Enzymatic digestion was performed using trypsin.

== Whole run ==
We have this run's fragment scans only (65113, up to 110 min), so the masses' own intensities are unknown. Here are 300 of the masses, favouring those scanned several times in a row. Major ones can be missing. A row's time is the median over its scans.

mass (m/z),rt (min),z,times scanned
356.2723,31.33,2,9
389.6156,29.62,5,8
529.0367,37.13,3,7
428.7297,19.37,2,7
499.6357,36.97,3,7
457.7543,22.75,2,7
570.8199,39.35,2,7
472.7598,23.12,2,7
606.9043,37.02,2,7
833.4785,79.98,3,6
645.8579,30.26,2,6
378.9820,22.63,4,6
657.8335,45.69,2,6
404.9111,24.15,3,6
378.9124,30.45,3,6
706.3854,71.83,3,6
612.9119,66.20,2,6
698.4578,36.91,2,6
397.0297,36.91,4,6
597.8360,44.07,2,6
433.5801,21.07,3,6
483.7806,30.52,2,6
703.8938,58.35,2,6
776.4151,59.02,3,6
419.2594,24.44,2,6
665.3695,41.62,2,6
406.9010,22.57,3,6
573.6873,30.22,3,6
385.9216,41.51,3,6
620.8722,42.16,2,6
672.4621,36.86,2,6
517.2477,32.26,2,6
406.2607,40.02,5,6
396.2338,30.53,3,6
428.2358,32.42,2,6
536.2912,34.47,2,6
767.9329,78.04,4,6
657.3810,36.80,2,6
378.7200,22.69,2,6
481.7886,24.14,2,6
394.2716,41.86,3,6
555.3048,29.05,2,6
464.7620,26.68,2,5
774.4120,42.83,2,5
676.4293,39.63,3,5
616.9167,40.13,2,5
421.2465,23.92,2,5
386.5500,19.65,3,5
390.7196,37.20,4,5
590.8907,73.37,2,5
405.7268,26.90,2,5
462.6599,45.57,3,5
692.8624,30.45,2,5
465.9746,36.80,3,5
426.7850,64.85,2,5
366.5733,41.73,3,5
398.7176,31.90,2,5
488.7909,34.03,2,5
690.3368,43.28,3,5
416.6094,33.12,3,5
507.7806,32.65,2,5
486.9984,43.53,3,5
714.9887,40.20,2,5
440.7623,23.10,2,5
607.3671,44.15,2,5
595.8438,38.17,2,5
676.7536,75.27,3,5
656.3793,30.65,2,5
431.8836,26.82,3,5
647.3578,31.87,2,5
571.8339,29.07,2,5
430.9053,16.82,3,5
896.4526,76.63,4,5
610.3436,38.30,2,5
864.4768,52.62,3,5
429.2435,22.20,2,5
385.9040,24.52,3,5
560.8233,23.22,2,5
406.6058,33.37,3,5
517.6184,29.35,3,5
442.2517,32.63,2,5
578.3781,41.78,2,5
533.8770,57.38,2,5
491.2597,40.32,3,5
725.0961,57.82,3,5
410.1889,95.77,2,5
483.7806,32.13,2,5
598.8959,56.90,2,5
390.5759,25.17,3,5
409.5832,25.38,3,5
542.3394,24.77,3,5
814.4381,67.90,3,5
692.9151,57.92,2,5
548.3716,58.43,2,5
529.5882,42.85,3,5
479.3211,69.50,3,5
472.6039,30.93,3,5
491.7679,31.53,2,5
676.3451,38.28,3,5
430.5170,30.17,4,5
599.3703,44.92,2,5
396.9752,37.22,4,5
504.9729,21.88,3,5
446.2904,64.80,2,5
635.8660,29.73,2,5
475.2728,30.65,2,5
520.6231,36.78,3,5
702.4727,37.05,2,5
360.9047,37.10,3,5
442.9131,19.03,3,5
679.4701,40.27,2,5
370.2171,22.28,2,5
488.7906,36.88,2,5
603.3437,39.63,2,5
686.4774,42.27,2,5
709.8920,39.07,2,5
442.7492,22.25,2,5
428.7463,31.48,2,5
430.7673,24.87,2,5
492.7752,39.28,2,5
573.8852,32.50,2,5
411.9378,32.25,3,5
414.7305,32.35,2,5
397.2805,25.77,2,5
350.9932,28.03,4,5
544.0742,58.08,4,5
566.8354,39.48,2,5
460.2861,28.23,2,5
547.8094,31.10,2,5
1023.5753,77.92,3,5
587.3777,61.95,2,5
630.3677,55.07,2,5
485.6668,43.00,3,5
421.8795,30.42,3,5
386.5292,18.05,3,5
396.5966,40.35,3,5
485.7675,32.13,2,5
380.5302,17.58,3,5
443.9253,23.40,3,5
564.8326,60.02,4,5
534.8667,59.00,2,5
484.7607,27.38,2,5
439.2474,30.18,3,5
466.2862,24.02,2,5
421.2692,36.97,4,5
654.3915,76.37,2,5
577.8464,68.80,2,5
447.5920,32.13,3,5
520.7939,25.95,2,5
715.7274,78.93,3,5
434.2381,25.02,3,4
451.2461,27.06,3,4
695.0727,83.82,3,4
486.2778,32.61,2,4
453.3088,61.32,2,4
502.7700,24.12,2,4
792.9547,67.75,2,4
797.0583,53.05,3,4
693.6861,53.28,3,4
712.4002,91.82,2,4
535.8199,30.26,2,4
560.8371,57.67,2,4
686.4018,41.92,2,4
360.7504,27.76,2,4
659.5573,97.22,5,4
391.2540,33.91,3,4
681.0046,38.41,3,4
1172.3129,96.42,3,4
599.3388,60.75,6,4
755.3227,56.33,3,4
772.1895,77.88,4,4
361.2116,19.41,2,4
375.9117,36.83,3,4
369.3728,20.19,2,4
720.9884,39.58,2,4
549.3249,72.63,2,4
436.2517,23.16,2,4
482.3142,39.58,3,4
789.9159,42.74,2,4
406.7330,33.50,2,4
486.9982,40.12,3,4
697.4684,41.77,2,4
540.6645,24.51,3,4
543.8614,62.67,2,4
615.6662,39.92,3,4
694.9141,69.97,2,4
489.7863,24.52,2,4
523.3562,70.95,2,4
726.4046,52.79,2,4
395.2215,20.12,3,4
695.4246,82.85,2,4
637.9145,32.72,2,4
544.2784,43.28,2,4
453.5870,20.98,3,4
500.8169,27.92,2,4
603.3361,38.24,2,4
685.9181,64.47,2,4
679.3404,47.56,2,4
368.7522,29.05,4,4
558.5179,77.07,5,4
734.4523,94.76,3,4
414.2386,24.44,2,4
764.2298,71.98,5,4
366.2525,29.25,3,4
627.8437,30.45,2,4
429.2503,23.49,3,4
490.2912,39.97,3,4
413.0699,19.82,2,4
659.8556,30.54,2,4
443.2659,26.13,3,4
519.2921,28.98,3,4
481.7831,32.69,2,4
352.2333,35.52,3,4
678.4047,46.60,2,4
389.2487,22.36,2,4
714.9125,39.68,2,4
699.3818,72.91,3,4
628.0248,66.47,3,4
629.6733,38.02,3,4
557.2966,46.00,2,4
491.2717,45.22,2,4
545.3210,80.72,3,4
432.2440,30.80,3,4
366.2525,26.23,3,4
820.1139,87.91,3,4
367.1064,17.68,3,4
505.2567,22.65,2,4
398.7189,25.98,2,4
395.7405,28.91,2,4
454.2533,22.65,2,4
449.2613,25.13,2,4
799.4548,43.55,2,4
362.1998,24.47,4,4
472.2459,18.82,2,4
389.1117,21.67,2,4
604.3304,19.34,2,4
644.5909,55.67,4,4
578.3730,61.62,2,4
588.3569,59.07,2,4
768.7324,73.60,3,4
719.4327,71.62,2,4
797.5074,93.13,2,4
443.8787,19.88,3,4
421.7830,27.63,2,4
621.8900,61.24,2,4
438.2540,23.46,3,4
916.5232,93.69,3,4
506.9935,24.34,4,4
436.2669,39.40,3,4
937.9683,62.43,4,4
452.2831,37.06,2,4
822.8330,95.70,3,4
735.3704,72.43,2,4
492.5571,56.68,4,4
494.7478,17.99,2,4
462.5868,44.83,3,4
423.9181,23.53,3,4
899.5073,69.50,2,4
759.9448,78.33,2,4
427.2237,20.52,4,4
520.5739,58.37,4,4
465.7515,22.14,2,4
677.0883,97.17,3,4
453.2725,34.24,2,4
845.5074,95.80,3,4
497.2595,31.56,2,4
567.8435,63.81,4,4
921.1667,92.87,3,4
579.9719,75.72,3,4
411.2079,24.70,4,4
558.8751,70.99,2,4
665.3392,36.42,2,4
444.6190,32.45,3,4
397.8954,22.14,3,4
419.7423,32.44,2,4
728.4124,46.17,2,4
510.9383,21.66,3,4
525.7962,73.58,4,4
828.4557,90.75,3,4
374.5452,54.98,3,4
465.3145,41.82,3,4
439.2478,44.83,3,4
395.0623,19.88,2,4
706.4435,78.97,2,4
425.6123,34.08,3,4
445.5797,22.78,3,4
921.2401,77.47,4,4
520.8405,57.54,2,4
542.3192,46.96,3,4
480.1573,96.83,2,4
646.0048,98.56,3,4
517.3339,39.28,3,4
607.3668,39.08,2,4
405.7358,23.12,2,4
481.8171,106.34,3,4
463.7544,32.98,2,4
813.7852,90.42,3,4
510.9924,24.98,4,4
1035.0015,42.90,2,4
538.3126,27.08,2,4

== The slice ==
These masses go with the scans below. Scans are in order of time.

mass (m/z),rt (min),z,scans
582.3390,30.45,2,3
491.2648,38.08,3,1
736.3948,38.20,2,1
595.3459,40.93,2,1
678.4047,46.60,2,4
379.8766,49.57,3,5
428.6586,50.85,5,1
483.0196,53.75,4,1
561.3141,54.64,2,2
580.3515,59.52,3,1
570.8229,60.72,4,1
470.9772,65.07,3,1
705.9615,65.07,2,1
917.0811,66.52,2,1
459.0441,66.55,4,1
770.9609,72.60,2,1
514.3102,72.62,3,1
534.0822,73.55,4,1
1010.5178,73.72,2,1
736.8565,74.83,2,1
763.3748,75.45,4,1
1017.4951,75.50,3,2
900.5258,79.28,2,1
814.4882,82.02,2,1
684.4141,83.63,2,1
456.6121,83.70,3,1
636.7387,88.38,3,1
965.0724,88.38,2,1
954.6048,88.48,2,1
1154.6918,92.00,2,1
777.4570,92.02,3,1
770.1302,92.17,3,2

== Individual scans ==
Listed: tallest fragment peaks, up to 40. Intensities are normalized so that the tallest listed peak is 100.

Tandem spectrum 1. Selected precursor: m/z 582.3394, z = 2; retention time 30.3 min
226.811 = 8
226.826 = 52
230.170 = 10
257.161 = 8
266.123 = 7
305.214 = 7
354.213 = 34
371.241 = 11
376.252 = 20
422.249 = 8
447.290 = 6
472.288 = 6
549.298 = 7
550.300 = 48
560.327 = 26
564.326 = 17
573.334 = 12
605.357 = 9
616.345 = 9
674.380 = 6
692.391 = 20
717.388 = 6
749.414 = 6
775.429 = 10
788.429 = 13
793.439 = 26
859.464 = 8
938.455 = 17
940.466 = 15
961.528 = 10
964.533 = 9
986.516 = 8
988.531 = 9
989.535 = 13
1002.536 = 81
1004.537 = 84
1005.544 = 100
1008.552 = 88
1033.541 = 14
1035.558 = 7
Annotated peaks: y_2-NH3 = 257.161; whole tag = 305.214; y_3-NH3 = 354.213; y_3 = 371.241; b_1 = 376.252; b_2 = 447.290; y_4 = 472.288; precursor-H2O^2 = 573.334; b_4 = 605.357; y_6 = 616.345; b_5-H2O = 674.380; b_5 = 692.391; y_7 = 717.388; b_6-H2O = 775.429; y_8 = 788.429; b_6 = 793.439
Plausible peptides:
- (tmtpro)-AATGSTPVR (0.99)

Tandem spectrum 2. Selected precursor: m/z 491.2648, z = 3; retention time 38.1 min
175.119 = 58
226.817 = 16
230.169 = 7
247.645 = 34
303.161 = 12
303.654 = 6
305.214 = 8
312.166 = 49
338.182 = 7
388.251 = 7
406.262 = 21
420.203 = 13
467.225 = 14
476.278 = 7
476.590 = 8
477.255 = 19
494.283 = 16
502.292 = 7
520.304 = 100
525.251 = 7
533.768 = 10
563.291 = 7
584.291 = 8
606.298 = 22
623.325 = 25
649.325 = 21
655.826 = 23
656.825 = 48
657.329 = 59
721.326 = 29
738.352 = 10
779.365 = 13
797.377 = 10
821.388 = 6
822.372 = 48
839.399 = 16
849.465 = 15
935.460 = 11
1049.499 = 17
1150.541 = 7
Annotated peaks: y_1 = 175.119; y_3^2 = 247.645; y_4-H2O^2 = 303.161; y_4-NH3^2 = 303.654; whole tag = 305.214; y_4^2 = 312.166; b_1 = 406.262; y_6^2 = 420.203; y_3-NH3 = 477.255; y_3 = 494.283; b_2-H2O = 502.292; b_2 = 520.304; y_8-NH3^2 = 525.251; y_8^2 = 533.768; y_4-NH3 = 606.298; y_4 = 623.325; y_5-NH3 = 721.326; y_5 = 738.352; y_6-H2O = 821.388; y_6-NH3 = 822.372; y_6 = 839.399; b_5 = 849.465; y_7-NH3 = 935.460; y_8-NH3 = 1049.499
Plausible peptides:
- (tmtpro)-TNITDEYRR (0.99)

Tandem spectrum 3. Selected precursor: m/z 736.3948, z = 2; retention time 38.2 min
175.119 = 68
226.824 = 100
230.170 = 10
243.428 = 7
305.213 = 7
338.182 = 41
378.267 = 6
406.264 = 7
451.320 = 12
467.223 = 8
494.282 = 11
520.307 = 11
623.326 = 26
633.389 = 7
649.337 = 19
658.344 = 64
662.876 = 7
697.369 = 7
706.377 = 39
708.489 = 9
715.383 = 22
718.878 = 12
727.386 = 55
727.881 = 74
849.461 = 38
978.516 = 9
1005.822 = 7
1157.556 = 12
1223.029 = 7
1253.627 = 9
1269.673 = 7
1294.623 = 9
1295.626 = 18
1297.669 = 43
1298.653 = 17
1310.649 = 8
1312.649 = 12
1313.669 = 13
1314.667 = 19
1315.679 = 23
The same neutral mass as scan 2, in a different charge state and at about the same time. Recurring here: scan 2's b_1, b_2, b_5, y_1, y_3 and y_4.
Annotated peaks: y_1 = 175.119; whole tag = 305.213; a_1 = 378.267; b_1 = 406.264; y_3 = 494.282; b_2 = 520.307; y_4 = 623.326; b_3 = 633.389; b_8^2 = 649.337; precursor-H2O^2 = 727.386; precursor-NH3^2 = 727.881; b_5 = 849.461; b_6 = 978.516; a_8 = 1269.673; b_8 = 1297.669
Plausible peptides:
- (tmtpro)-TNITDEYRR (0.98)

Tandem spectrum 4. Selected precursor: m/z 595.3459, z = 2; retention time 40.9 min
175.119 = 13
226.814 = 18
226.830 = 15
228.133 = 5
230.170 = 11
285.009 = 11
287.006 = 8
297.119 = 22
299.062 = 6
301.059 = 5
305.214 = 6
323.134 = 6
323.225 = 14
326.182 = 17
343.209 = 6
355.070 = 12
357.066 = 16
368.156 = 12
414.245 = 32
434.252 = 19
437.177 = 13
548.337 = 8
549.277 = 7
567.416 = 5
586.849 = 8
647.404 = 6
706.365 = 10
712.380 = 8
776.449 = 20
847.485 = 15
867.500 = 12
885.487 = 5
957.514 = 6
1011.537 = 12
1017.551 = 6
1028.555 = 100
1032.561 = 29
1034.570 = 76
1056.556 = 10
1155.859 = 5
Annotated peaks: y_1 = 175.119; whole tag = 305.214; y_3-NH3 = 326.182; y_3 = 343.209; y_4 = 414.245; b_3 = 548.337; b_4 = 647.404; b_5 = 776.449; b_6 = 847.485
Plausible peptides:
- (tmtpro)-GVSVEAPAR (0.99)

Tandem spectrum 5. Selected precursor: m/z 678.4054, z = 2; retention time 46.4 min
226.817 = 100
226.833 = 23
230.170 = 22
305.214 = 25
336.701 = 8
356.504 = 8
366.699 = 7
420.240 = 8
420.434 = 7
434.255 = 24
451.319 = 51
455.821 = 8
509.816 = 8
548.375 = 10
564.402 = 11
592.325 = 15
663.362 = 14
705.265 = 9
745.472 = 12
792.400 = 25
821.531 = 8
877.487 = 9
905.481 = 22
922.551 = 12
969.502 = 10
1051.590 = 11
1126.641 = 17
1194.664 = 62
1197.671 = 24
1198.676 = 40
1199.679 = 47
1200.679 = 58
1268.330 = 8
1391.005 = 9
Annotated peaks: whole tag = 305.214; b_1 = 434.255; y_1 = 451.319; y_2 = 564.402; b_3 = 592.325; b_4 = 663.362; b_5 = 792.400; a_6 = 877.487; b_6 = 905.481; y_6 = 922.551
Plausible peptides:
- (tmtpro)-EGTAELK(tmtpro) (0.95)

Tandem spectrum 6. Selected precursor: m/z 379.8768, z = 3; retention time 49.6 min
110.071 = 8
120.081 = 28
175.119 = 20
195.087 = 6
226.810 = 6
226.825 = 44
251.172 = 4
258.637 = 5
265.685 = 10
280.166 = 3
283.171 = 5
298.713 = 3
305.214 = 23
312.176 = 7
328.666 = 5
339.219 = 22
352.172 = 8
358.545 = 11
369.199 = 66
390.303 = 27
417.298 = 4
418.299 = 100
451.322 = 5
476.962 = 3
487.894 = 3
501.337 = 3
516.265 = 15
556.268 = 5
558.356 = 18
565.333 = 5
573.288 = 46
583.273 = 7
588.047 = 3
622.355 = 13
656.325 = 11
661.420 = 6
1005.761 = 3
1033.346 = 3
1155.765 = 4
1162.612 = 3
Annotated peaks: H immonium = 110.071; F immonium = 120.081; y_1 = 175.119; GH internal = 195.087; y_4^2 = 258.637; whole tag = 305.214; y_2 = 312.176; y_3-NH3 = 352.172; precursor-CH4SO^3 = 358.545; y_3 = 369.199; a_1 = 390.303; b_1 = 418.299; b_2-CH4SO = 501.337; y_4 = 516.265; b_3-CH4SO = 558.356; b_2 = 565.333; y_5 = 573.288; b_3 = 622.355; y_6-CH4SO = 656.325
Plausible peptides:
- (tmtpro)-LM(ox)GFGHR (0.99)

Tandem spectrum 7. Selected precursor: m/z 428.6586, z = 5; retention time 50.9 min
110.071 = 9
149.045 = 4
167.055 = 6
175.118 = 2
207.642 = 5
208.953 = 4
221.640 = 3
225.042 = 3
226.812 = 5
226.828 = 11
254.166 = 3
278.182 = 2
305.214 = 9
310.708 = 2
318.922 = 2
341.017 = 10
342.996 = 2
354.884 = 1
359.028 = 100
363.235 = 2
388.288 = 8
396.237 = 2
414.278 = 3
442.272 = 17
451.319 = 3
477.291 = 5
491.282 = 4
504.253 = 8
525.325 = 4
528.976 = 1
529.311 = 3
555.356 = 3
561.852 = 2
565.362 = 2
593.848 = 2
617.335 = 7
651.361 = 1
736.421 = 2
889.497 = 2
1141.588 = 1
Annotated peaks: H immonium = 110.071; y_1 = 175.118; b_1^2 = 221.640; b_2^2 = 278.182; whole tag = 305.214; b_4^2 = 363.235; y_7^3 = 396.237; a_1 = 414.278; b_1 = 442.272; b_6^2 = 477.291; y_10^3 = 491.282; y_4 = 504.253; y_6^2 = 525.325; y_11^3 = 528.976; b_2 = 555.356; y_7^2 = 593.848; y_5 = 617.335; y_8^2 = 651.361; y_10^2 = 736.421
Plausible peptides:
- (tmtpro)-HILGLDHK(tmtpro)ISNQR (0.99)

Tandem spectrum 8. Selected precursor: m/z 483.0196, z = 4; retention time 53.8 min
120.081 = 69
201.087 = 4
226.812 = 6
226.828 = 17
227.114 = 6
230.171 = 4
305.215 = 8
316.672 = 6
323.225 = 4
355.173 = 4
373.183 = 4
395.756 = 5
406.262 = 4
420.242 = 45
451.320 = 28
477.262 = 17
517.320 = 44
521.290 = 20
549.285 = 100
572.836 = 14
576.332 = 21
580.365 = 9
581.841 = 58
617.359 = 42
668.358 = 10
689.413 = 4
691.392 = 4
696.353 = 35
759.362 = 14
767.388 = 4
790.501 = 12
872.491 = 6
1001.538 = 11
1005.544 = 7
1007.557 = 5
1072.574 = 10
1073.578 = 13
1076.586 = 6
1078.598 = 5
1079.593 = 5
Annotated peaks: F immonium = 120.081; AE internal = 201.087; whole tag = 305.215; ESR-H2O internal = 355.173; ESR internal = 373.183; y_4^2 = 395.756; b_1 = 420.242; y_1 = 451.320; y_6^2 = 517.320; a_2 = 521.290; b_2 = 549.285; y_7-H2O^2 = 572.836; y_2 = 580.365; y_7^2 = 581.841; y_8^2 = 617.359; a_3 = 668.358; b_3 = 696.353; b_4 = 767.388; y_4 = 790.501
Plausible peptides:
- (tmtpro)-DEFAESRPLEK(tmtpro) (0.99)

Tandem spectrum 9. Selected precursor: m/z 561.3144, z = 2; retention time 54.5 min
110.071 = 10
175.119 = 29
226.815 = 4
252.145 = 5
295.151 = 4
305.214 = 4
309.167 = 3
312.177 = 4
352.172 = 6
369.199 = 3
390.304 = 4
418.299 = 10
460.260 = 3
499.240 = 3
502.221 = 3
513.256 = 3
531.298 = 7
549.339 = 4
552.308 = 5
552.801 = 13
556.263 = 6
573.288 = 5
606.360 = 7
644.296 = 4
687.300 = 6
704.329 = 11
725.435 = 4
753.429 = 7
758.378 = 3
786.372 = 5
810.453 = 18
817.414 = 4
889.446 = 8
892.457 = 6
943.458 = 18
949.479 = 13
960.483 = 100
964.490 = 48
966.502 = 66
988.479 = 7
Against scan 6, the neutral mass is about 15.99 Da lighter. The peaks in common include that scan's b_1, y_1, y_2, y_3 and y_5. Shifted by that mass: that scan's b_2 to 549.339, b_3 to 606.360.
Annotated peaks: H immonium = 110.071; y_1 = 175.119; y_2-NH3 = 295.151; whole tag = 305.214; y_2 = 312.177; y_3-NH3 = 352.172; y_3 = 369.199; a_1 = 390.304; b_1 = 418.299; y_4-NH3 = 499.240; b_2 = 549.339; precursor-H2O^2 = 552.308; precursor-NH3^2 = 552.801; y_5-NH3 = 556.263; y_5 = 573.288; b_3 = 606.360; y_6-NH3 = 687.300; y_6 = 704.329; a_4 = 725.435; b_4 = 753.429; b_5 = 810.453
Plausible peptides:
- (tmtpro)-LMGFGHR (0.99)

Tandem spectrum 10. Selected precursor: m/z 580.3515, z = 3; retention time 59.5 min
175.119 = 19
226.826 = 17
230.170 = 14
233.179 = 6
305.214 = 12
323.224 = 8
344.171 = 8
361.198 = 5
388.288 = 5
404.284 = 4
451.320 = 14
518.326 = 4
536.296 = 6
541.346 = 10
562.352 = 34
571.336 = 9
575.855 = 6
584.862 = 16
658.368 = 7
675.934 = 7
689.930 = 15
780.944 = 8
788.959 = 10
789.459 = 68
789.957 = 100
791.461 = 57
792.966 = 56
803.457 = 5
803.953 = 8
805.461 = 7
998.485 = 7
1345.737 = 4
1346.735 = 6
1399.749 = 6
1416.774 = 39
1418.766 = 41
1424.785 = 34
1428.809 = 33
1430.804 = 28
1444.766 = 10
Annotated peaks: y_1 = 175.119; whole tag = 305.214; y_2-NH3 = 344.171; y_2 = 361.198; b_3 = 536.296; b_5^2 = 541.346; y_4 = 571.336; b_6-H2O^2 = 575.855; b_6^2 = 584.862; y_5 = 658.368; b_8^2 = 689.930
Plausible peptides:
- (tmtpro)-SGSIK(tmtpro)SPIWR (0.90)

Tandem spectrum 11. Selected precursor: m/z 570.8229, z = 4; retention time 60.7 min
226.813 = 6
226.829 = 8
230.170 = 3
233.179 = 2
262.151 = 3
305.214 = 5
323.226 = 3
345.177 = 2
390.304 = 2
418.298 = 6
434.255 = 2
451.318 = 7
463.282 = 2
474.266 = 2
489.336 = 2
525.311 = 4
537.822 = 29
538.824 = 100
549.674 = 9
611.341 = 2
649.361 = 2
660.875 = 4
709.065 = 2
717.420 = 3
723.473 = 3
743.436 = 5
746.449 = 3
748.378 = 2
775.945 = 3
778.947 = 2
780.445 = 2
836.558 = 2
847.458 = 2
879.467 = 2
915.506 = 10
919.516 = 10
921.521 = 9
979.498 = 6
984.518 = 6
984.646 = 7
Annotated peaks: whole tag = 305.214; b_1 = 434.255; a_2 = 463.282; y_7^2 = 611.341; y_8^2 = 660.875; y_9^2 = 717.420; b_4 = 748.378; b_5 = 847.458; y_13-NH3^2 = 915.506
Plausible peptides:
- (tmtpro)-EGQEVIVQIDK(tmtpro)EER (0.90)

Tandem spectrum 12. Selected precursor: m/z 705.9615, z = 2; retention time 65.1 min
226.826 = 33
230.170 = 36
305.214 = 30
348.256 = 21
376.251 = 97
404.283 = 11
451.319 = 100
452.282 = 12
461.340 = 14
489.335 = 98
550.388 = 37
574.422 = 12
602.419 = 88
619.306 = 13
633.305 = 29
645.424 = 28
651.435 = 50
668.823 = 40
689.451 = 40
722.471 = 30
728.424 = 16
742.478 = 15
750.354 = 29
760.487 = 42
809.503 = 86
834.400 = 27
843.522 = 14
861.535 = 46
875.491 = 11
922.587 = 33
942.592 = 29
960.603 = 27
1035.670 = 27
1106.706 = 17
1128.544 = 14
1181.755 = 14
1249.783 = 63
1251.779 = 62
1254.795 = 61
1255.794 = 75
Annotated peaks: whole tag = 305.214; a_1 = 348.256; b_1 = 376.251; y_1 = 451.319; a_2 = 461.340; b_2 = 489.335; y_2 = 550.388; a_3 = 574.422; b_3 = 602.419; y_3 = 651.435; b_4 = 689.451; y_4 = 722.471; b_5-H2O = 742.478; b_5 = 760.487; y_5 = 809.503; b_6-H2O = 843.522; b_6 = 861.535; y_6 = 922.587; b_7-H2O = 942.592; b_7 = 960.603; y_7 = 1035.670
Plausible peptides:
- (tmtpro)-ALISATVK(tmtpro) (0.99)

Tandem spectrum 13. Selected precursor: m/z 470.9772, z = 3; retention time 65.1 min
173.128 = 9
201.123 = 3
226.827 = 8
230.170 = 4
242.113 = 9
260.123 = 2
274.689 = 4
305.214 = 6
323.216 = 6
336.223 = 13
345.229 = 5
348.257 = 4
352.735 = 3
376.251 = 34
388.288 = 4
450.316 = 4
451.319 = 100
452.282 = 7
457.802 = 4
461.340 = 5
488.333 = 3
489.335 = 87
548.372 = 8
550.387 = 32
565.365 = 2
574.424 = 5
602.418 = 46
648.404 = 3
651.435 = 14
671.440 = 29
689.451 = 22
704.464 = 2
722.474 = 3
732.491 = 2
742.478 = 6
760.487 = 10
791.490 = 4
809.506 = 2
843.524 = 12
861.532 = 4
Same neutral mass as scan 12, at another charge and at about the same time. Shared peaks include scan 12's b_4, b_5, b_6, y_1, y_2, y_3, y_4 and y_5.
Annotated peaks: IS-CO internal = 173.128; IS internal = 201.123; SAT-H2O internal = 242.113; SAT internal = 260.123; whole tag = 305.214; a_1 = 348.257; y_4-H2O^2 = 352.735; b_1 = 376.251; y_1 = 451.319; a_2 = 461.340; b_2 = 489.335; y_2 = 550.387; a_3 = 574.424; b_3 = 602.418; y_3 = 651.435; b_4-H2O = 671.440; b_4 = 689.451; y_4-H2O = 704.464; y_4 = 722.474; a_5 = 732.491; b_5-H2O = 742.478; b_5 = 760.487; y_5-H2O = 791.490; y_5 = 809.506; b_6-H2O = 843.524; b_6 = 861.532
Plausible peptides:
- (tmtpro)-ALISATVK(tmtpro) (0.99)

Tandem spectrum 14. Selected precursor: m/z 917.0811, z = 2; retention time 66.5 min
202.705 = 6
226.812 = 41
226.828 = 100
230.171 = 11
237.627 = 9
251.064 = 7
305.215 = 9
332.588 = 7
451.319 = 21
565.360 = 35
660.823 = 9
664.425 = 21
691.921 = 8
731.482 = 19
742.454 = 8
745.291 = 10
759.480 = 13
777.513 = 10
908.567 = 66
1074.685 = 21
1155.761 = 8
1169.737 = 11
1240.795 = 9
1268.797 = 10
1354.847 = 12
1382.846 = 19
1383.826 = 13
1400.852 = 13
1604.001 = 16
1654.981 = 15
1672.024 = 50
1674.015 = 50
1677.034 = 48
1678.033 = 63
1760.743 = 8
Annotated peaks: whole tag = 305.215; y_1 = 451.319; y_2 = 565.360; y_3 = 664.425; b_10^2 = 691.921; a_4 = 731.482; b_4-NH3 = 742.454; b_4 = 759.480; y_4 = 777.513; precursor-NH3^2 = 908.567; y_7 = 1074.685; b_8 = 1169.737; a_9 = 1240.795; b_9 = 1268.797; y_10-H2O = 1354.847; b_10 = 1382.846
Plausible peptides:
- (tmtpro)-RANIPSILVNK(tmtpro) (0.50)
- (tmtpro)-RANIPSIIVNK(tmtpro) (0.50)

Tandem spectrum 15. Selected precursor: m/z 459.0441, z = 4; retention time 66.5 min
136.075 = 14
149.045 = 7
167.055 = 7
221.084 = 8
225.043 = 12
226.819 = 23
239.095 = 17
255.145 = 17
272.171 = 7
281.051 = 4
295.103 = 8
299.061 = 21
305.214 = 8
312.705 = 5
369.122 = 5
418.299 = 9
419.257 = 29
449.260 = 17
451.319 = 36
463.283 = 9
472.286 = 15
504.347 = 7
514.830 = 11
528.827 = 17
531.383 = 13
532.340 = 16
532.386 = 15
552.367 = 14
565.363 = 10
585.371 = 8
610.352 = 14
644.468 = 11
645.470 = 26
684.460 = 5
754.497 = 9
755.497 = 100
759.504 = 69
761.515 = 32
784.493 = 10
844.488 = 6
Annotated peaks: whole tag = 305.214; y_1 = 451.319; b_6-H2O^2 = 463.283; b_6^2 = 472.286; b_7^2 = 528.827; y_2 = 565.363; b_8^2 = 585.371; y_4-H2O = 759.504
Plausible peptides:
- (tmtpro)-RANIPSILVNK(tmtpro) (0.45)
- (tmtpro)-RANIPSIIVNK(tmtpro) (0.45)

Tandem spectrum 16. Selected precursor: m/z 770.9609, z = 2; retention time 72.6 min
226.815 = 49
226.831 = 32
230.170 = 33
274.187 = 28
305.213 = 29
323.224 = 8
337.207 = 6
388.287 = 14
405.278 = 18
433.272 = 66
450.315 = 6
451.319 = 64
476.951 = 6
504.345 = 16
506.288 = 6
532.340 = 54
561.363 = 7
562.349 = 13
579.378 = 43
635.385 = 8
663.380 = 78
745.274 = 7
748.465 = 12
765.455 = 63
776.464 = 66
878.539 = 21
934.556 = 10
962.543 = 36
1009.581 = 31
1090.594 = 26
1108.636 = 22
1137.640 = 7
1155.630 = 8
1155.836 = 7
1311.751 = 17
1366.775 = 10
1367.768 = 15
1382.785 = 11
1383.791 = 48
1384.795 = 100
Annotated peaks: whole tag = 305.213; a_1 = 405.278; b_1 = 433.272; y_1 = 451.319; a_2 = 504.345; b_2 = 532.340; y_2-H2O = 561.363; y_2-NH3 = 562.349; y_2 = 579.378; a_3 = 635.385; b_3 = 663.380; a_4 = 748.465; y_3 = 765.455; b_4 = 776.464; y_4 = 878.539; b_5 = 962.543; y_5 = 1009.581; b_6 = 1090.594
Plausible peptides:
- (tmtpro)-QVMLWQK(tmtpro) (0.99)

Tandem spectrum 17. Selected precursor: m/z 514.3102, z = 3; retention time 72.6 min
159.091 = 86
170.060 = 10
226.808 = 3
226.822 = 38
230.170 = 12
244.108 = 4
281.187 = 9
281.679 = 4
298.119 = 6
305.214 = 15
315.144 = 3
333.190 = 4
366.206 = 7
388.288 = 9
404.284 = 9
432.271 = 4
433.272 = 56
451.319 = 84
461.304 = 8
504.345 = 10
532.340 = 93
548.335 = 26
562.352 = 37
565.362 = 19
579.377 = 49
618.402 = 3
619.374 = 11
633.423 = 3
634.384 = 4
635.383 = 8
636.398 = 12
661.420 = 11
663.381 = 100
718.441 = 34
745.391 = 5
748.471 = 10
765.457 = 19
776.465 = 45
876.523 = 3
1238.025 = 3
Same neutral mass as scan 16, at another charge and at about the same time. Recurring here: that scan's b_1, b_2, b_3, b_4, y_1, y_2 and y_3.
Annotated peaks: W immonium = 159.091; y_2-NH3^2 = 281.679; whole tag = 305.214; WQ internal = 315.144; b_1 = 433.272; y_1 = 451.319; a_2 = 504.345; b_2 = 532.340; y_2-NH3 = 562.352; y_2 = 579.377; a_3 = 635.383; b_3 = 663.381; a_4 = 748.471; y_3 = 765.457; b_4 = 776.465
Plausible peptides:
- (tmtpro)-QVMLWQK(tmtpro) (0.99)

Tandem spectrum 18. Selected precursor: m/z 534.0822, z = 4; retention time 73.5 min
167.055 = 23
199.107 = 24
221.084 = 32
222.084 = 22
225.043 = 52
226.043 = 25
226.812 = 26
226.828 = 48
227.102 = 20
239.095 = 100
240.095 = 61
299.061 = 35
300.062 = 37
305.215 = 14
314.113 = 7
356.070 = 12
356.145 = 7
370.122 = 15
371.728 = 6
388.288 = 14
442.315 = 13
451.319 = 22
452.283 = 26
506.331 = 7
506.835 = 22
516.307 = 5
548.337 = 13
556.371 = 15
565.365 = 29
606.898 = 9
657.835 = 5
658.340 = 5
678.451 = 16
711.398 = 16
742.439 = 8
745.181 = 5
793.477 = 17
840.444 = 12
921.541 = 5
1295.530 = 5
Annotated peaks: whole tag = 305.215; y_2^2 = 442.315; y_1 = 451.319; b_1 = 452.283; y_3^2 = 506.835; y_4^2 = 556.371; b_2 = 565.365; y_5^2 = 606.898; b_3 = 678.451; b_4 = 793.477; b_5 = 921.541
Plausible peptides:
- (tmtpro)-FLLDQTVEK(tmtpro)K(tmtpro) (0.99)

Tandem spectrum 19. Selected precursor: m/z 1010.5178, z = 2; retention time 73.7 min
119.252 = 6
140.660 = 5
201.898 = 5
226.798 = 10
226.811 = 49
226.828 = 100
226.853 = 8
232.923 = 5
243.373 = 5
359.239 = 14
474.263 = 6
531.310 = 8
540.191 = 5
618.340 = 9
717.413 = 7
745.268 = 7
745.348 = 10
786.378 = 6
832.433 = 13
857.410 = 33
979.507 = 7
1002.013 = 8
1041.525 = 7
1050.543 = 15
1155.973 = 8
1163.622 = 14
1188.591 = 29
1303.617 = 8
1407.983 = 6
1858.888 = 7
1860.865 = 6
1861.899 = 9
Annotated peaks: y_3 = 359.239; y_4 = 474.263; b_2 = 531.310; b_3 = 618.340; b_4 = 717.413; b_5 = 832.433; y_8 = 857.410; b_6 = 979.507; precursor-NH3^2 = 1002.013; y_10 = 1041.525; b_7 = 1050.543; b_8 = 1163.622; y_11 = 1188.591; y_12 = 1303.617
Plausible peptides:
- (tmtpro)-PESVDFAIPGNDDAIR (0.99)

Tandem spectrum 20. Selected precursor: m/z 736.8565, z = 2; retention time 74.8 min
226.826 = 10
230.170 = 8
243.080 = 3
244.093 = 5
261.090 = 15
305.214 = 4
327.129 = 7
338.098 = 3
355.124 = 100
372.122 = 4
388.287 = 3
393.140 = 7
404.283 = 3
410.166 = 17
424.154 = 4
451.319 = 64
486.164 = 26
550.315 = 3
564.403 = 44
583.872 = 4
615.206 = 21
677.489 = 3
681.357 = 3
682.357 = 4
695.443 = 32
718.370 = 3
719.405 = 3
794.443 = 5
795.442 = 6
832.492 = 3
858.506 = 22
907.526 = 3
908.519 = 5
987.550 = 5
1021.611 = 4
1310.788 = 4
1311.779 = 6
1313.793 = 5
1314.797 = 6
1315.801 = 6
Annotated peaks: -
Plausible peptides: unassigned
Seems to contain ions of: (tmtpro)-GTSMILLK(tmtpro), charge 2, m/z 735.96; its peaks: y_1 = 451.319; b_3 = 550.315; y_2 = 564.403; y_3 = 677.489; b_4 = 681.357; b_5 = 794.443; b_6 = 907.526

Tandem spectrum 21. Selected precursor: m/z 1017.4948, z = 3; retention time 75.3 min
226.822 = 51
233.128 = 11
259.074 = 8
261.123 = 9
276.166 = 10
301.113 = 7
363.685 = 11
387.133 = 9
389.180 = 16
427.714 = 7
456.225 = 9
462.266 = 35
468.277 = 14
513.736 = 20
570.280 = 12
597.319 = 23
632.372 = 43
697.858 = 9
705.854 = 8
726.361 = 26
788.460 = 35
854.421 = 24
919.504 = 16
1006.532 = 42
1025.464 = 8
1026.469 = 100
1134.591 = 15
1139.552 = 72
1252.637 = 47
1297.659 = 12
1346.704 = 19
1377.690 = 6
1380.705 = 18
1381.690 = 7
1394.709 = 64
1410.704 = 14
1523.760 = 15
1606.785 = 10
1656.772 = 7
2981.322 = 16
Annotated peaks: PY-CO internal = 233.128; PY internal = 261.123; y_2 = 276.166; QGD internal = 301.113; PYQ internal = 389.180; y_4 = 462.266; b_1 = 468.277; b_2 = 597.319; y_6 = 632.372; y_13^2 = 697.858; b_3 = 726.361; y_8 = 788.460; b_4 = 854.421; y_9 = 919.504; y_10 = 1006.532; b_6 = 1026.469; y_11 = 1134.591; b_7 = 1139.552; b_8 = 1252.637; y_12 = 1297.659; y_13-NH3 = 1377.690; b_9 = 1380.705; y_13 = 1394.709; y_14 = 1523.760; y_15-CH4SO = 1606.785; b_11 = 1656.772
Plausible peptides:
- (tmtpro)-YEEQGDLIQM(ox)EPYQSMGVGISVTR (0.99)

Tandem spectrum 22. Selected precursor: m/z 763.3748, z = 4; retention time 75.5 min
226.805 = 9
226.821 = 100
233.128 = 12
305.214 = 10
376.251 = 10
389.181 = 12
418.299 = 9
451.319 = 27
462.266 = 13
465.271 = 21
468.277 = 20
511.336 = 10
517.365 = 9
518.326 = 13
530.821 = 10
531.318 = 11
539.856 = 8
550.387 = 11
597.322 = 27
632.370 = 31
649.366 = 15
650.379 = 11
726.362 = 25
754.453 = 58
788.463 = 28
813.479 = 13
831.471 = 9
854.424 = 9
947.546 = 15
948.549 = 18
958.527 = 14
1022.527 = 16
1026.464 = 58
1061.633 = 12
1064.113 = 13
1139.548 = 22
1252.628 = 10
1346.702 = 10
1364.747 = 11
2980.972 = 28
Same neutral mass as scan 21, in a different charge state and at about the same time. A modification may sit on another residue here, which would move the fragments between the two sites. The peaks in common include scan 21's b_3, b_4, b_6, b_7, b_8, y_4, y_6 and y_8.
Annotated peaks: whole tag = 305.214; PYQ internal = 389.181; y_4 = 462.266; b_1 = 468.277; b_2 = 597.322; y_6 = 632.370; b_3 = 726.362; y_8 = 788.463; b_4 = 854.424; y_10-CH4SO = 958.527; y_10 = 1022.527; b_6 = 1026.464; b_7 = 1139.548; b_8 = 1252.628; y_13-CH4SO = 1346.702
Plausible peptides:
- (tmtpro)-YEEQGDLIQMEPYQSM(ox)GVGISVTR (0.90)

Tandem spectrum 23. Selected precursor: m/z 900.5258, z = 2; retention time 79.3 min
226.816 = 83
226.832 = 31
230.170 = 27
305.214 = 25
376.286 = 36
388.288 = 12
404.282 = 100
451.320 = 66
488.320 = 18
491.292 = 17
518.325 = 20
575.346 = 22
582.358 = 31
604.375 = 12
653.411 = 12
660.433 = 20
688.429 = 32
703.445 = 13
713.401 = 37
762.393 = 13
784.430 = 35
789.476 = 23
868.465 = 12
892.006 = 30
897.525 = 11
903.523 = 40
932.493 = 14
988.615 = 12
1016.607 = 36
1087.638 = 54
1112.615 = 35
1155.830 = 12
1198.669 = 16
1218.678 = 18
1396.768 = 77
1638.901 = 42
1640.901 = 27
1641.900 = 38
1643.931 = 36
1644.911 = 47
Annotated peaks: whole tag = 305.214; a_1 = 376.286; b_1 = 404.282; y_1 = 451.320; b_2 = 518.325; b_3 = 575.346; y_2 = 582.358; a_4 = 660.433; b_4 = 688.429; y_3 = 713.401; y_4 = 784.430; b_5 = 789.476; precursor-NH3^2 = 892.006; y_5 = 897.525; b_6 = 903.523; a_7 = 988.615; b_7 = 1016.607; b_8 = 1087.638; y_7 = 1112.615; b_9 = 1218.678; y_10 = 1396.768
Plausible peptides:
- (tmtpro)-VNGITNLAMMK(tmtpro) (0.99)

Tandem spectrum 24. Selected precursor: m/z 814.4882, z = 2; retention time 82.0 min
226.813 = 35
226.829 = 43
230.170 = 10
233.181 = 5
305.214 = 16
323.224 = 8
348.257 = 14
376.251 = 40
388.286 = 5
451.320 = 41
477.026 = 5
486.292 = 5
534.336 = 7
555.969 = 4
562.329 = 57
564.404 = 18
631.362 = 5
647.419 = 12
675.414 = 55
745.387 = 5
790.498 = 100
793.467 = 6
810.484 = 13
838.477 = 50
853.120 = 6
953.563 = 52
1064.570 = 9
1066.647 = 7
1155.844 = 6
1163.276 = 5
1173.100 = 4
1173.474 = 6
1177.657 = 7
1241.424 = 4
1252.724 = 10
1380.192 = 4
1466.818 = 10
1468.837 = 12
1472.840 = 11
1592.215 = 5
Annotated peaks: whole tag = 305.214; a_1 = 348.257; b_1 = 376.251; y_1 = 451.320; a_2 = 534.336; b_2 = 562.329; y_2 = 564.404; a_3 = 647.419; b_3 = 675.414; y_4 = 790.498; a_4 = 810.484; b_4 = 838.477; y_5 = 953.563; b_6 = 1064.570; y_6 = 1066.647; b_7 = 1177.657; y_7 = 1252.724
Plausible peptides:
- (tmtpro)-AWIYPELK(tmtpro) (0.99)

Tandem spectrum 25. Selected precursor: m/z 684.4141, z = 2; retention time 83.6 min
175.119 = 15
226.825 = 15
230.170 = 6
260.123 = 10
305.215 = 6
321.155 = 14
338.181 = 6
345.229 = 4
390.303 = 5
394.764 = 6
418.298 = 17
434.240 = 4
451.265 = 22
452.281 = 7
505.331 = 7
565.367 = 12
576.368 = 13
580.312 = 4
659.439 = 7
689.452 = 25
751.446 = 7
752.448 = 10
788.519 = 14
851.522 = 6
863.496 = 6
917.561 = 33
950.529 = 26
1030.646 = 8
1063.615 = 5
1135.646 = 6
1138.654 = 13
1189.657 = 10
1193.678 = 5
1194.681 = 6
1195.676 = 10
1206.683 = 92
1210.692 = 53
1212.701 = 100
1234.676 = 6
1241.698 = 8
Annotated peaks: y_1 = 175.119; whole tag = 305.215; y_2-NH3 = 321.155; y_2 = 338.181; a_1 = 390.303; b_1 = 418.298; y_3-NH3 = 434.240; y_3 = 451.265; b_2 = 505.331; b_3 = 576.368; y_4 = 580.312; b_4 = 689.452; b_5 = 788.519; y_7 = 863.496; b_6 = 917.561; y_8 = 950.529; b_7 = 1030.646
Plausible peptides:
- (tmtpro)-LSALVEIYR (0.99)

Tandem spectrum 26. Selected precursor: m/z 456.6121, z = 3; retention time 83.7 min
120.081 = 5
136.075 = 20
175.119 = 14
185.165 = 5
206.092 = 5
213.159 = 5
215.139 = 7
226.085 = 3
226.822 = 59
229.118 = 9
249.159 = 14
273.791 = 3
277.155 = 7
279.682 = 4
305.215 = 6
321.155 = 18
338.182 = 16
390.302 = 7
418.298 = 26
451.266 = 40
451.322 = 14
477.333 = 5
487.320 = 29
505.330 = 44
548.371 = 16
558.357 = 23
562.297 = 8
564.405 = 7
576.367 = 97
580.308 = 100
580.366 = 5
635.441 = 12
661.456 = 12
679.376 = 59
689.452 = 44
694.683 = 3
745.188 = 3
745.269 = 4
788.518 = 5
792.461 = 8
Same neutral mass as scan 25, at another charge and at about the same time. Recurring here: scan 25's b_2, b_3, b_4, b_5, y_1, y_2, y_3 and y_4.
Annotated peaks: Y immonium = 136.075; y_1 = 175.119; LV-CO internal = 185.165; LV internal = 213.159; VE internal = 229.118; IY-CO internal = 249.159; IY internal = 277.155; whole tag = 305.215; y_2-NH3 = 321.155; y_2 = 338.182; a_1 = 390.302; b_1 = 418.298; y_3 = 451.266; a_2 = 477.333; b_2-H2O = 487.320; b_2 = 505.330; a_3 = 548.371; b_3-H2O = 558.357; y_4-H2O = 562.297; b_3 = 576.367; y_4 = 580.308; a_4 = 661.456; y_5 = 679.376; b_4 = 689.452; b_5 = 788.518; y_6 = 792.461
Plausible peptides:
- (tmtpro)-LSALVEIYR (0.99)

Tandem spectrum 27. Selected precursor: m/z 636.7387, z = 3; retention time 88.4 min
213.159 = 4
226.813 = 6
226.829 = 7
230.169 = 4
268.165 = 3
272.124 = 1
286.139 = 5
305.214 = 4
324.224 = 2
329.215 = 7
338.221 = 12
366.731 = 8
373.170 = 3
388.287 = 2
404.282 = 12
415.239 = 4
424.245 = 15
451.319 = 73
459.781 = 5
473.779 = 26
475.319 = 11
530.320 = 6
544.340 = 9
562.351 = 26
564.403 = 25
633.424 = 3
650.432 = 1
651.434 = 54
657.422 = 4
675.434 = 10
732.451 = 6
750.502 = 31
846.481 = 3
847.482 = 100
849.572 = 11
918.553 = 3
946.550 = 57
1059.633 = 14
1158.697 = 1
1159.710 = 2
Annotated peaks: VI internal = 213.159; GDV internal = 272.124; IGD internal = 286.139; whole tag = 305.214; SIGD internal = 373.170; b_1 = 404.282; y_1 = 451.319; b_2 = 475.319; b_3-H2O = 544.340; b_3 = 562.351; y_2 = 564.403; y_3-H2O = 633.424; y_3 = 651.434; b_4-H2O = 657.422; b_4 = 675.434; b_5 = 732.451; y_4 = 750.502; b_6 = 847.482; y_5 = 849.572; a_7 = 918.553; b_7 = 946.550; b_8 = 1059.633; b_9 = 1158.697; b_9 M+1 = 1159.710
Plausible peptides:
- (tmtpro)-VASIGDVIVVSIK(tmtpro) (0.99)

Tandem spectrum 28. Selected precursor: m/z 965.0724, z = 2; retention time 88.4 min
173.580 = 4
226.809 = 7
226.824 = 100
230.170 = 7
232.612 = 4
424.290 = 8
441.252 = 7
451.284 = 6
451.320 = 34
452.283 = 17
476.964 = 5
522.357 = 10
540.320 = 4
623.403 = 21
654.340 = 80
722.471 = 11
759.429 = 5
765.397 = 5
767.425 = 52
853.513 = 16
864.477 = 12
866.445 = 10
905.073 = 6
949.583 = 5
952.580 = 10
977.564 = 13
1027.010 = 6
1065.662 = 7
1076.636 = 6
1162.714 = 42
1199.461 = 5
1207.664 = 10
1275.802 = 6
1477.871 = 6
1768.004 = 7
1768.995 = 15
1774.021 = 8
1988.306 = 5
Annotated peaks: a_1 = 424.290; PIVM internal = 441.252; y_1 = 451.320; b_1 = 452.283; y_2 = 522.357; PIVMV internal = 540.320; y_3 = 623.403; b_3 = 654.340; y_4 = 722.471; b_4 = 767.425; y_5 = 853.513; b_5 = 864.477; y_6 = 952.580; b_6 = 977.564; y_7 = 1065.662; b_7 = 1076.636; y_8 = 1162.714; b_8 = 1207.664; y_9 = 1275.802; y_11 = 1477.871
Plausible peptides:
- (tmtpro)-FSDIPIVMVTAK(tmtpro) (0.99)

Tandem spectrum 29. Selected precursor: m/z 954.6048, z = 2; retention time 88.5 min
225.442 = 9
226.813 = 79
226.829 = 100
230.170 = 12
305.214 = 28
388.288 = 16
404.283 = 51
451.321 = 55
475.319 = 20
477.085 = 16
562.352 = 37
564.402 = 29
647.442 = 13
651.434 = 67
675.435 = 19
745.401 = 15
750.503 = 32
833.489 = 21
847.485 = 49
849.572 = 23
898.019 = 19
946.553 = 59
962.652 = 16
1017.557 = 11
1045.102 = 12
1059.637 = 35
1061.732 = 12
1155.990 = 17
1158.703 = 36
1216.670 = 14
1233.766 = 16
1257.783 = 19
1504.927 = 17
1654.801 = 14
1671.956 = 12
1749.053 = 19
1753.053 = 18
Same neutral mass as scan 27, in a different charge state and at about the same time. Recurring here: that scan's b_7, b_8, b_9, y_1, y_2, y_3, y_4 and y_5.
Annotated peaks: whole tag = 305.214; b_1 = 404.283; y_1 = 451.321; b_2 = 475.319; b_3 = 562.352; y_2 = 564.402; a_4 = 647.442; y_3 = 651.434; b_4 = 675.435; y_4 = 750.503; b_6 = 847.485; y_5 = 849.572; b_7 = 946.553; y_6 = 962.652; b_8 = 1059.637; y_7 = 1061.732; b_9 = 1158.703; y_9 = 1233.766; b_10 = 1257.783; y_12 = 1504.927
Plausible peptides:
- (tmtpro)-VASIGDVIVVSIK(tmtpro) (0.99)

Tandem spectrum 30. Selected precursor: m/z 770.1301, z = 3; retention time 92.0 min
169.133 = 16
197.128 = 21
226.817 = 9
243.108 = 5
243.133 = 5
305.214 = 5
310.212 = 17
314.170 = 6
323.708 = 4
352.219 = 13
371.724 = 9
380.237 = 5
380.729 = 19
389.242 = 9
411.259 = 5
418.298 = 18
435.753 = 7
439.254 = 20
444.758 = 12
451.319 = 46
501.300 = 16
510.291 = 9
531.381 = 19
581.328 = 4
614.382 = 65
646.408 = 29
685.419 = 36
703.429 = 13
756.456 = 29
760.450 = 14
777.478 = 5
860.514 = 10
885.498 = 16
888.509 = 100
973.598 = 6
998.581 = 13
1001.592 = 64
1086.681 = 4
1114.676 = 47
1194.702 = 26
Annotated peaks: PV-CO internal = 169.133; PV internal = 197.128; GGQ internal = 243.108; LE internal = 243.133; whole tag = 305.214; IPV internal = 310.212; LEA internal = 314.170; b_1 = 418.298; PVLE internal = 439.254; y_1 = 451.319; PVLEA internal = 510.291; b_2 = 531.381; PVLEAA internal = 581.328; y_2 = 614.382; b_3 = 646.408; y_3 = 685.419; b_4 = 703.429; y_4 = 756.456; b_5 = 760.450; a_6 = 860.514; y_5 = 885.498; b_6 = 888.509; a_7 = 973.598; y_6 = 998.581; b_7 = 1001.592; a_8 = 1086.681; b_8 = 1114.676; y_8 = 1194.702
Plausible peptides:
- (tmtpro)-LLDGGQLIPVLEAAYK(tmtpro) (0.99)

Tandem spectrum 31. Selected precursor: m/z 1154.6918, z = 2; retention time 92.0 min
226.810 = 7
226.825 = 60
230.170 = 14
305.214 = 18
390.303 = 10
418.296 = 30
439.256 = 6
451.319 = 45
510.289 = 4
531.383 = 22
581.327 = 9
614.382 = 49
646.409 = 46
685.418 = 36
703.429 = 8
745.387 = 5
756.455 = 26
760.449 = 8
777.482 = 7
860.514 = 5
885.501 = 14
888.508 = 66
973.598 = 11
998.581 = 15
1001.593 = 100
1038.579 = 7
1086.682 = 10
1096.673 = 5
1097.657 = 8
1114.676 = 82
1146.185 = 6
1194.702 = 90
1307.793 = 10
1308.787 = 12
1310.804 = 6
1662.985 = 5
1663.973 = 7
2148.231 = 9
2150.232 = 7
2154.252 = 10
Same neutral mass as scan 30, in a different charge state and at about the same time. Shared peaks include scan 30's b_8, y_1, y_2, y_3, y_4, y_5, y_6 and y_8.
Annotated peaks: whole tag = 305.214; a_1 = 390.303; b_1 = 418.296; PVLE internal = 439.256; y_1 = 451.319; PVLEA internal = 510.289; b_2 = 531.383; PVLEAA internal = 581.327; y_2 = 614.382; b_3 = 646.409; y_3 = 685.418; b_4 = 703.429; y_4 = 756.455; b_5 = 760.449; a_6 = 860.514; y_5 = 885.501; b_6 = 888.508; a_7 = 973.598; y_6 = 998.581; b_7 = 1001.593; a_8 = 1086.682; b_8-H2O = 1096.673; y_7 = 1097.657; b_8 = 1114.676; precursor-NH3^2 = 1146.185; y_8 = 1194.702; y_9 = 1307.793; y_9 M+1 = 1308.787; b_10 = 1310.804; y_13 = 1662.985
Plausible peptides:
- (tmtpro)-LLDGGQLIPVLEAAYK(tmtpro) (0.99)

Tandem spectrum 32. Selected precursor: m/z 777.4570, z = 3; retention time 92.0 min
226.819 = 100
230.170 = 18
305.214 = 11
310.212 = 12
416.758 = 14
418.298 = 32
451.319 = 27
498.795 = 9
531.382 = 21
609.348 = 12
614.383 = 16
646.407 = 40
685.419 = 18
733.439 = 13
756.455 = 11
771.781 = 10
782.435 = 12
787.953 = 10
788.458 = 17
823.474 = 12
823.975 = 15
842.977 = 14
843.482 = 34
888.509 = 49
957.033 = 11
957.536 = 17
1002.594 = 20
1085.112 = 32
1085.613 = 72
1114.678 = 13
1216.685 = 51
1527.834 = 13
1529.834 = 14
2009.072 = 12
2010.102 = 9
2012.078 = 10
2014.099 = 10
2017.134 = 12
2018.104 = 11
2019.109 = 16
Compared with scan 31, the neutral mass is about 21.98 Da heavier. The peaks in common include that scan's b_2, b_3, b_6, b_8, y_1, y_2, y_3 and y_4. Shifted by that mass: that scan's y_8 to 1216.685.
Annotated peaks: whole tag = 305.214; IPV internal = 310.212; b_1 = 418.298; y_1 = 451.319; b_2 = 531.382; y_2 = 614.383; b_3 = 646.407; y_3 = 685.419; y_4 = 756.455; precursor-NH3^3 = 771.781; y_13^2 = 842.977; b_6 = 888.509; y_15^2 = 957.033; y_15^2 M+1 = 957.536; b_8 = 1114.678; y_8 = 1216.685
Plausible peptides:
- (tmtpro)-LLDGGQLIPVLEAAYK(tmtpro) plus a sodium ion in place of a proton (+21.982 Da), site not determined (0.90)

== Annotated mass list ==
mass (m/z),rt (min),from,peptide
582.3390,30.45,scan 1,(tmtpro)-AATGSTPVR
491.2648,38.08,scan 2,(tmtpro)-TNITDEYRR
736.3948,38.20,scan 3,(tmtpro)-TNITDEYRR
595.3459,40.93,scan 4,(tmtpro)-GVSVEAPAR
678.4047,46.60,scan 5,(tmtpro)-EGTAELK(tmtpro)
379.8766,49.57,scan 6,(tmtpro)-LM(ox)GFGHR
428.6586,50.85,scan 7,(tmtpro)-HILGLDHK(tmtpro)ISNQR
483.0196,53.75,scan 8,(tmtpro)-DEFAESRPLEK(tmtpro)
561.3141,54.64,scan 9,(tmtpro)-LMGFGHR
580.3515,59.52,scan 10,(tmtpro)-SGSIK(tmtpro)SPIWR
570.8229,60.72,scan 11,(tmtpro)-EGQEVIVQIDK(tmtpro)EER
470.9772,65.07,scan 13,(tmtpro)-ALISATVK(tmtpro)
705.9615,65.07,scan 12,(tmtpro)-ALISATVK(tmtpro)
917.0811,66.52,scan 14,(tmtpro)-RANIPSILVNK(tmtpro) (I or L uncertain)
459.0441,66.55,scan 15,(tmtpro)-RANIPSILVNK(tmtpro) (I or L uncertain)
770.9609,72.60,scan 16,(tmtpro)-QVMLWQK(tmtpro)
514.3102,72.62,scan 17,(tmtpro)-QVMLWQK(tmtpro)
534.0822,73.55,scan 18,(tmtpro)-FLLDQTVEK(tmtpro)K(tmtpro)
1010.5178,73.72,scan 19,(tmtpro)-PESVDFAIPGNDDAIR
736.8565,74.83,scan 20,unassigned
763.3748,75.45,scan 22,(tmtpro)-YEEQGDLIQMEPYQSM(ox)GVGISVTR
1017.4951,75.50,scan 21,(tmtpro)-YEEQGDLIQM(ox)EPYQSMGVGISVTR
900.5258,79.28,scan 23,(tmtpro)-VNGITNLAMMK(tmtpro)
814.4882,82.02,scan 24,(tmtpro)-AWIYPELK(tmtpro)
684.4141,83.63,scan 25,(tmtpro)-LSALVEIYR
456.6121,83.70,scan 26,(tmtpro)-LSALVEIYR
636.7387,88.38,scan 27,(tmtpro)-VASIGDVIVVSIK(tmtpro)
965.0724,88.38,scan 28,(tmtpro)-FSDIPIVMVTAK(tmtpro)
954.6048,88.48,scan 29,(tmtpro)-VASIGDVIVVSIK(tmtpro)
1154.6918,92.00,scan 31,(tmtpro)-LLDGGQLIPVLEAAYK(tmtpro)
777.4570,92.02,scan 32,(tmtpro)-LLDGGQLIPVLEAAYK(tmtpro) with a sodium ion in place of a proton (+21.982 Da) (unlocalised)
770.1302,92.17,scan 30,(tmtpro)-LLDGGQLIPVLEAAYK(tmtpro)